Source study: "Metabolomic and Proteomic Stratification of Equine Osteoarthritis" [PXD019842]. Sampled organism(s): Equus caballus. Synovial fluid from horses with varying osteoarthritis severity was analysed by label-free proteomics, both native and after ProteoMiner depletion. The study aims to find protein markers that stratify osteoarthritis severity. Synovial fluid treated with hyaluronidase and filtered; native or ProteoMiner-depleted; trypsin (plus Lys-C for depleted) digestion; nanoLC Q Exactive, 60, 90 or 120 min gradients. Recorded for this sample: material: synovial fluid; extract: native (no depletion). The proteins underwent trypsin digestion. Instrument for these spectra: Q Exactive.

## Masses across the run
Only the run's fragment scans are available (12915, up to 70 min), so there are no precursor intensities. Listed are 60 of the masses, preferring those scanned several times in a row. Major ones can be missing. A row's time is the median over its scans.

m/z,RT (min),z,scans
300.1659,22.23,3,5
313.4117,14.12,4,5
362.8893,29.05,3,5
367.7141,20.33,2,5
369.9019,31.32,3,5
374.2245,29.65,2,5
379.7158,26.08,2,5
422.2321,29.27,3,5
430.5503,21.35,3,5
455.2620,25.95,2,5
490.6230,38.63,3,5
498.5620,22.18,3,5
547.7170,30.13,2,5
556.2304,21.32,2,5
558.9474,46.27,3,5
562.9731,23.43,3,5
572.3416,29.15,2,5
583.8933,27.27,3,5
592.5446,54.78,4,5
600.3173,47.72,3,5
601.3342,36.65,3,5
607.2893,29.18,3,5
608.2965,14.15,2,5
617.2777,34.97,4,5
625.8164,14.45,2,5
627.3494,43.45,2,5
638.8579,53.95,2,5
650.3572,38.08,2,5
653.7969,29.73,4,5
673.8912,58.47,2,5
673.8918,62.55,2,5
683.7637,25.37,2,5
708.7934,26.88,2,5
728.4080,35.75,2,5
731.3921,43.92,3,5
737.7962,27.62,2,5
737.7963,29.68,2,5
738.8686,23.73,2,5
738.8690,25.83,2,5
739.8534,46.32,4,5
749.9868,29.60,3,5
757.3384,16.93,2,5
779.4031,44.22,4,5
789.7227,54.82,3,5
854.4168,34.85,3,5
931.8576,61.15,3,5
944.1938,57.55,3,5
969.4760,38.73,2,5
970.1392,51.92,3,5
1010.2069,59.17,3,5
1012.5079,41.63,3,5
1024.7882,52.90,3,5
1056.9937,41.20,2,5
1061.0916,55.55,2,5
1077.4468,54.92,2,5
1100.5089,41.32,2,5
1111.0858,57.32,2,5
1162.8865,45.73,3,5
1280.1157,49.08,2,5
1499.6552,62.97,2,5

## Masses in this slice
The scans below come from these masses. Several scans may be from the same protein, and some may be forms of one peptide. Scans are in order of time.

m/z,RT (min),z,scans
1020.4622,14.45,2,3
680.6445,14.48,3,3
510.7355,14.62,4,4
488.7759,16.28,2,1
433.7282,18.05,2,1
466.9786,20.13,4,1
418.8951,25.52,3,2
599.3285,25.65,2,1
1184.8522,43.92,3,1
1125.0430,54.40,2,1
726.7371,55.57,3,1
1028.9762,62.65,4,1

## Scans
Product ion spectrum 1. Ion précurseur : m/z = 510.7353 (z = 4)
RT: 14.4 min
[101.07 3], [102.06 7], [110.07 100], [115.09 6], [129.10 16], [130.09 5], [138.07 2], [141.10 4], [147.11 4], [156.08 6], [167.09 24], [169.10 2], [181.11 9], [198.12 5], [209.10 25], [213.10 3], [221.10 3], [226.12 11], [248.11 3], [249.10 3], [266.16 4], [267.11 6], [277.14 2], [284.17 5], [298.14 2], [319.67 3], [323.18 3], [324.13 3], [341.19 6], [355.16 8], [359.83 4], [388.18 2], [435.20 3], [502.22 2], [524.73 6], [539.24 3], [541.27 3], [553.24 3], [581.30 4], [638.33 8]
Best hit: HATKDDNEHPQEPAEH(cam)K
How sure: 0.30
Other contenders: HATKDDNEHPQEPAE(cam)HK 0.10
Too few site-determining ions to place the modification firmly.
Protein: Serpin family A member 1 (SERPINA1, A0A5F5PRE7), if the peptide is right
Assigned peaks (first sequence):
101.07  Q immonium
102.06  E immonium
110.07  H immonium
129.10  y1-H2O
130.09  y1-NH3
141.10  internal-PA-CO
147.11  y1
169.10  internal-PA
181.11  a2
198.12  internal-PQ-CO
209.10  b2
226.12  internal-PQ
249.10  internal-EH-H2O
267.11  internal-EH
277.14  b5 2+
298.14  internal-EPA
319.67  y5 2+
323.18  y2-H2O
324.13  internal-EH(cam)
341.19  y2
355.16  internal-PQE
524.73  b9 2+
541.27  y4
638.33  y5

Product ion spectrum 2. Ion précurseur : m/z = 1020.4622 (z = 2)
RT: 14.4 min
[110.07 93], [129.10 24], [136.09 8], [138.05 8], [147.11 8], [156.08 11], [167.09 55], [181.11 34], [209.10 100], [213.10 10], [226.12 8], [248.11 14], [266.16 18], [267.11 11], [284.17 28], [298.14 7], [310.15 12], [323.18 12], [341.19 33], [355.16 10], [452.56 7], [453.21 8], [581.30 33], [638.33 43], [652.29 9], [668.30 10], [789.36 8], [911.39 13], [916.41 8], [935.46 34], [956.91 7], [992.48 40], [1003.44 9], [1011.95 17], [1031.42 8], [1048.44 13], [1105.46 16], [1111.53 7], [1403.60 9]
Best hit: HATKDDNEHPQEPAEH(cam)K
How sure: 0.50
Other contenders: HATKDDNEHPQEPAE(cam)HK 0.10
Too few site-determining ions to place the modification firmly.
Protein: Serpin family A member 1 (SERPINA1, A0A5F5PRE7), if the peptide is right
Assigned peaks (first sequence):
110.07  H immonium
129.10  y1-H2O
147.11  y1
181.11  a2
209.10  b2
226.12  internal-PQ
267.11  internal-EH
298.14  internal-EPA
310.15  b3
323.18  y2-H2O
341.19  y2
355.16  internal-PQE
453.21  y3-NH3
638.33  y5
652.29  internal-PQEPAE
668.30  b6
911.39  b8
916.41  y15 2+
992.48  y8
1011.95  precursor-NH3 2+
1031.42  b9-NH3
1048.44  b9
1111.53  y9-H2O

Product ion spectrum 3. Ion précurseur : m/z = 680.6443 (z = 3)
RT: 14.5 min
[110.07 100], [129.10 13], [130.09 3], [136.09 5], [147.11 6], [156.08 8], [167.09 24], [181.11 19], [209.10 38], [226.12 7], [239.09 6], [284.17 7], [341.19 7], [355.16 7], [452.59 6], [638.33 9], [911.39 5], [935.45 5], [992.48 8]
Best hit: HATKDDNEHPQEPAEH(cam)K
How sure: 0.30
Other contenders: HATKDDNEHPQEPAE(cam)HK 0.10
Too few site-determining ions to place the modification firmly.
Protein: Serpin family A member 1 (SERPINA1, A0A5F5PRE7), if the peptide is right
Assigned peaks (first sequence):
110.07  H immonium
129.10  y1-H2O
130.09  y1-NH3
147.11  y1
181.11  a2
209.10  b2
226.12  internal-PQ
341.19  y2
355.16  internal-PQE
638.33  y5
911.39  b8
992.48  y8

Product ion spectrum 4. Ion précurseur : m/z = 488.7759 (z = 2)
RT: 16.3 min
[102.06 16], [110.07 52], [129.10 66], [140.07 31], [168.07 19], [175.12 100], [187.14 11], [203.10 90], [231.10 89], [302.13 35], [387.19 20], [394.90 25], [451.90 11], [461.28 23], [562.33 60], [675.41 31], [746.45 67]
Best hit: TEALTSAKR
How sure: 0.99
Protein: Gelsolin (GSN, Q28372)
Assigned peaks:
102.06  E immonium
175.12  y1
203.10  a2
231.10  b2
302.13  b3
461.28  y4
562.33  y5
675.41  y6
746.45  y7

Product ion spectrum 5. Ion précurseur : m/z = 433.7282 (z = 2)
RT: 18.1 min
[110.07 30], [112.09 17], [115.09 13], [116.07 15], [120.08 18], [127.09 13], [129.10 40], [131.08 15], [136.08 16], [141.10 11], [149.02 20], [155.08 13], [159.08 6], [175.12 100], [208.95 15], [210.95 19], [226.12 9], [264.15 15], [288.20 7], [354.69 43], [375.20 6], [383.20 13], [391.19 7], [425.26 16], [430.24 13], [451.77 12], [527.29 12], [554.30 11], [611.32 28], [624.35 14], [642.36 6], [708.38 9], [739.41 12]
Best hit: TGPGEHLR
How sure: 0.99
Protein: Thrombospondin-4 (THBS4, F7E0P3)
Assigned peaks:
110.07  H immonium
112.09  R-NH3 immonium
127.09  internal-GP-CO
131.08  a2
155.08  internal-GP
159.08  b2
175.12  y1
288.20  y2
354.69  y6 2+
383.20  y7 2+
425.26  y3
554.30  y4
611.32  y5
708.38  y6

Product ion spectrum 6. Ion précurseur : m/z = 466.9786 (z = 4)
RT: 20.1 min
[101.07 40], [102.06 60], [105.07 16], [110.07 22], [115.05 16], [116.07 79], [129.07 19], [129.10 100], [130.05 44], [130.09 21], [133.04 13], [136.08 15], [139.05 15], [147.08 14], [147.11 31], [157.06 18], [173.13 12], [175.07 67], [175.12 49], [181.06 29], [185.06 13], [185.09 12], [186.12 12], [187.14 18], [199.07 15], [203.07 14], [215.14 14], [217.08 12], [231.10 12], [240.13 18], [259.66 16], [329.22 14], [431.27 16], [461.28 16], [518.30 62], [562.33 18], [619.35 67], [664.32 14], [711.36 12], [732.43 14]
Best hit: DSQDEEKTEALTSAK(cam)R
How sure: 0.40
Protein: Gelsolin (GSN, Q28372), if the peptide is right
Assigned peaks:
101.07  Q immonium
102.06  E immonium
175.07  a2
175.12  y1
185.06  b2-H2O
203.07  b2
259.66  y4 2+
431.27  y3
518.30  y4
619.35  y5
732.43  y6

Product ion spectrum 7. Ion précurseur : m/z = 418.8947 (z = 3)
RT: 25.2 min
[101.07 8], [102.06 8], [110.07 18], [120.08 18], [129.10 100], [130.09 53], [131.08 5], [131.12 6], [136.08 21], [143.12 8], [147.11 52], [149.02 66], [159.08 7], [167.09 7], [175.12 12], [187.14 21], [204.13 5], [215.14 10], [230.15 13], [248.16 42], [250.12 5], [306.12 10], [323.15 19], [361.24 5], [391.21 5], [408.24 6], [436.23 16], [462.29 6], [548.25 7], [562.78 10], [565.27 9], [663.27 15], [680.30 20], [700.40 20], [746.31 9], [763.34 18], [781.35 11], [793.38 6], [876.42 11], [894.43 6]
Best hit: (cam)-LQHLEDTLTK
How sure: 0.60
Other contenders: LQH(cam)LEDTLTK 0.10
Too few site-determining ions to place the modification firmly.
Protein: Serpin family A member 1 (SERPINA1, A0A5F5PRE7), if the peptide is right
Assigned peaks (first sequence):
101.07  Q immonium
102.06  E immonium
110.07  H immonium
129.10  y1-H2O
130.09  y1-NH3
143.12  a1
147.11  y1
230.15  y2-H2O
248.16  y2
361.24  y3
408.24  a3
436.23  b3
462.29  y4
793.38  b6
876.42  b7-H2O
894.43  b7

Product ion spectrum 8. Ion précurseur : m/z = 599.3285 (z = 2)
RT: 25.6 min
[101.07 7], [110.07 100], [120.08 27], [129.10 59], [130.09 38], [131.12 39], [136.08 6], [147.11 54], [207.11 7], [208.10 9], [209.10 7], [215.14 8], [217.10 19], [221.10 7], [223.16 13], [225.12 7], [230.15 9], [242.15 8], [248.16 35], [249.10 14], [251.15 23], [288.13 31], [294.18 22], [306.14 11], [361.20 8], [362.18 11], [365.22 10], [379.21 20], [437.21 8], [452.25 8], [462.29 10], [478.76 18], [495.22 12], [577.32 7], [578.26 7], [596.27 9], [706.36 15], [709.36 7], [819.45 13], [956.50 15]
Best hit: LQHLEDTLTK
How sure: 0.99
Protein: Serpin family A member 1 (SERPINA1, A0A5F5PRE7)
Assigned peaks:
101.07  Q immonium
110.07  H immonium
129.10  y1-H2O
130.09  y1-NH3
147.11  y1
215.14  internal-TL
223.16  internal-HL-CO
225.12  b2-NH3
230.15  y2-H2O
242.15  b2
248.16  y2
251.15  internal-HL
361.20  b3-H2O
362.18  b3-NH3
379.21  b3
462.29  y4
478.76  y8 2+
495.22  internal-HLED
577.32  y5
706.36  y6
819.45  y7
956.50  y8

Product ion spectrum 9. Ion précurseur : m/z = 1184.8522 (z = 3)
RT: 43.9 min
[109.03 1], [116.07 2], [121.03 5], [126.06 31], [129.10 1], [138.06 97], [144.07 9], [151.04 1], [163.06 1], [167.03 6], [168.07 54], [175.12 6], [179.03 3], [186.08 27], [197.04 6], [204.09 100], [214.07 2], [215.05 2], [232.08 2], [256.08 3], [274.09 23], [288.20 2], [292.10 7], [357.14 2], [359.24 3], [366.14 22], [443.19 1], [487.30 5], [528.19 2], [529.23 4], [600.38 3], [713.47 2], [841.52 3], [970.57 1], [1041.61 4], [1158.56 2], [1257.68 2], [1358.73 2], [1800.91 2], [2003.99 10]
Best hit: AEN(HexNAc4Hex4NeuAc1)QTSEAEQLIQAIR
How sure: 0.90
Protein: Fibrinogen gamma chain (FGG, F6W2Y1)
Assigned peaks:
138.06  HexNAc fragment oxonium
144.07  HexNAc fragment oxonium
168.07  HexNAc-2H2O oxonium
175.12  y1
186.08  HexNAc-H2O oxonium
204.09  HexNAc oxonium
274.09  NeuAc-H2O oxonium
288.20  y2
292.10  NeuAc oxonium
359.24  y3
366.14  HexHexNAc oxonium
443.19  b4
487.30  y4
528.19  Hex2HexNAc oxonium
600.38  y5
713.47  y6
841.52  y7
970.57  y8
1041.61  y9
1257.68  y11
1358.73  y12
1800.91  Y0
2003.99  Y1

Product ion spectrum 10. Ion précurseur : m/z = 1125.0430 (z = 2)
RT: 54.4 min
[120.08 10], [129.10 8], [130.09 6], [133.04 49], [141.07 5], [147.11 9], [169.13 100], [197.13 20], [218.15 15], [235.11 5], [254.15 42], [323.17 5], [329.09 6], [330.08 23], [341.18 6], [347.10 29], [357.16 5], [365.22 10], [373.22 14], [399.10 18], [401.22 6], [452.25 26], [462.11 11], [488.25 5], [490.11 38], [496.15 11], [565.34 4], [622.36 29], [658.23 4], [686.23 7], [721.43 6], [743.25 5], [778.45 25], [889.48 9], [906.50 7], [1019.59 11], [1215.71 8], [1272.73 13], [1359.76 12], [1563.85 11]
Best hit: C(pyrocam)DAC(cam)PVGFSGPVLQGVGISFAK
How sure: 0.70
Protein: Thrombospondin-4 (THBS4, F7E0P3), if the peptide is right
Assigned peaks:
120.08  F immonium
129.10  y1-H2O
130.09  y1-NH3
133.04  C(cam) immonium
147.11  y1
169.13  internal-PV-CO
197.13  internal-PV
218.15  y2
235.11  internal-FS
254.15  internal-PVG
330.08  b3
341.18  internal-SGPV
347.10  internal-DAC(cam)
357.16  internal-C(cam)PV
365.22  y3
401.22  internal-PVGF
452.25  y4
462.11  a4
488.25  internal-PVGFS
490.11  b4
565.34  y5
622.36  y6
658.23  a6
686.23  b6
721.43  y7
743.25  b7
778.45  y8
889.48  y9-NH3
906.50  y9
1019.59  y10
1215.71  y12
1272.73  y13
1359.76  y14
1563.85  y16

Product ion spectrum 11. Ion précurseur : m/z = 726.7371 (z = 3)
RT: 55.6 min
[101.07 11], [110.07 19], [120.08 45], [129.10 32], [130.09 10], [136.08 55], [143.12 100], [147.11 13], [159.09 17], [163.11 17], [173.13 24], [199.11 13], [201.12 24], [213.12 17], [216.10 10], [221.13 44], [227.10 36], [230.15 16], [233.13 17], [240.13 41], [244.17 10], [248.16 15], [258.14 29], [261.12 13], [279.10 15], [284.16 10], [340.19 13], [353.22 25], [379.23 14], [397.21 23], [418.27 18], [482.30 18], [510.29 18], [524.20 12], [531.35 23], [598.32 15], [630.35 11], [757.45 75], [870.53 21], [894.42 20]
Best hit: (cam)-LSISGTYDLTSILPELGITK
How sure: 0.40
Protein: Serpin family A member 1 (SERPINA1, A0A5F5PRE7), if the peptide is right
Assigned peaks:
129.10  y1-H2O
130.09  y1-NH3
136.08  Y immonium
143.12  a1
147.11  y1
199.11  internal-PE-CO
201.12  y4-NH3 2+
227.10  internal-PE
230.15  a2
240.13  b2-H2O
248.16  y2
258.14  b2
279.10  internal-YD
340.19  internal-LPE
353.22  b3-H2O
379.23  y7 2+
397.21  internal-PELG
418.27  y4
510.29  internal-PELGI
531.35  y5
598.32  b6-H2O
757.45  y7
870.53  y8
894.42  b8

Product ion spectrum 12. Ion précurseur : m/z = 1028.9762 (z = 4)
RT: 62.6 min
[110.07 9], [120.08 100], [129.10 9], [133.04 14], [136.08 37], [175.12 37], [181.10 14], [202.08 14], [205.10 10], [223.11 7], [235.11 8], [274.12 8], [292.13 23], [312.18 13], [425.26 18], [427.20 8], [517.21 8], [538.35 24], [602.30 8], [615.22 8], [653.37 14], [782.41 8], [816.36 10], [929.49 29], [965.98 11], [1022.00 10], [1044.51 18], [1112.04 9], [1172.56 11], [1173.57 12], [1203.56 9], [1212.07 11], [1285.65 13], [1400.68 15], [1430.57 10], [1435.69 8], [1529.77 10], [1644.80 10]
Best hit: FGSYC(cam)PTTC(cam)GIADFLSNYQTSVDKDLQDFEDILHR
How sure: 0.99
Protein: Fibrinogen gamma chain (FGG, F6W2Y1)
Assigned peaks:
110.07  H immonium
120.08  F immonium
133.04  C(cam) immonium
136.08  Y immonium
175.12  y1
202.08  internal-SN
205.10  b2
274.12  b3-H2O
292.13  b3
312.18  y2
425.26  y3
517.21  internal-PTTC(cam)G
538.35  y4
615.22  b5
653.37  y5
782.41  y6
929.49  y7
965.98  y16 2+
1044.51  y8
1172.56  y9
1173.57  y9 isotope
1203.56  y20-NH3 2+
1212.07  y20 2+
1285.65  y10
1400.68  y11
1430.57  b13

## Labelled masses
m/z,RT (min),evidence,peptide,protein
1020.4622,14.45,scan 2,HATKDDNEHPQEPAEH(cam)K (uncertain),"SERPINA1, if the peptide is right"
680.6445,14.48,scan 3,HATKDDNEHPQEPAEH(cam)K (only a guess),"SERPINA1, if the peptide is right"
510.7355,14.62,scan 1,HATKDDNEHPQEPAEH(cam)K (only a guess),"SERPINA1, if the peptide is right"
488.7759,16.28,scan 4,TEALTSAKR,GSN
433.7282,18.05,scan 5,TGPGEHLR,THBS4
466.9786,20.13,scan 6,DSQDEEKTEALTSAK(cam)R (only a guess),"GSN, if the peptide is right"
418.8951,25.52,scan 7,(cam)-LQHLEDTLTK (uncertain),"SERPINA1, if the peptide is right"
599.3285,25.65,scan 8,LQHLEDTLTK,SERPINA1
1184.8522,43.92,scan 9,AEN(HexNAc4Hex4NeuAc1)QTSEAEQLIQAIR,FGG
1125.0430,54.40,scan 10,C(pyrocam)DAC(cam)PVGFSGPVLQGVGISFAK (uncertain),"THBS4, if the peptide is right"
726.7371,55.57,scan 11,(cam)-LSISGTYDLTSILPELGITK (only a guess),"SERPINA1, if the peptide is right"
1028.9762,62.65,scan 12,FGSYC(cam)PTTC(cam)GIADFLSNYQTSVDKDLQDFEDILHR,FGG

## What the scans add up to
- Scans 9 and 12: 2 peptides of Fibrinogen gamma chain (FGG, F6W2Y1). These scans cover residues 41-91 of its 444 residues.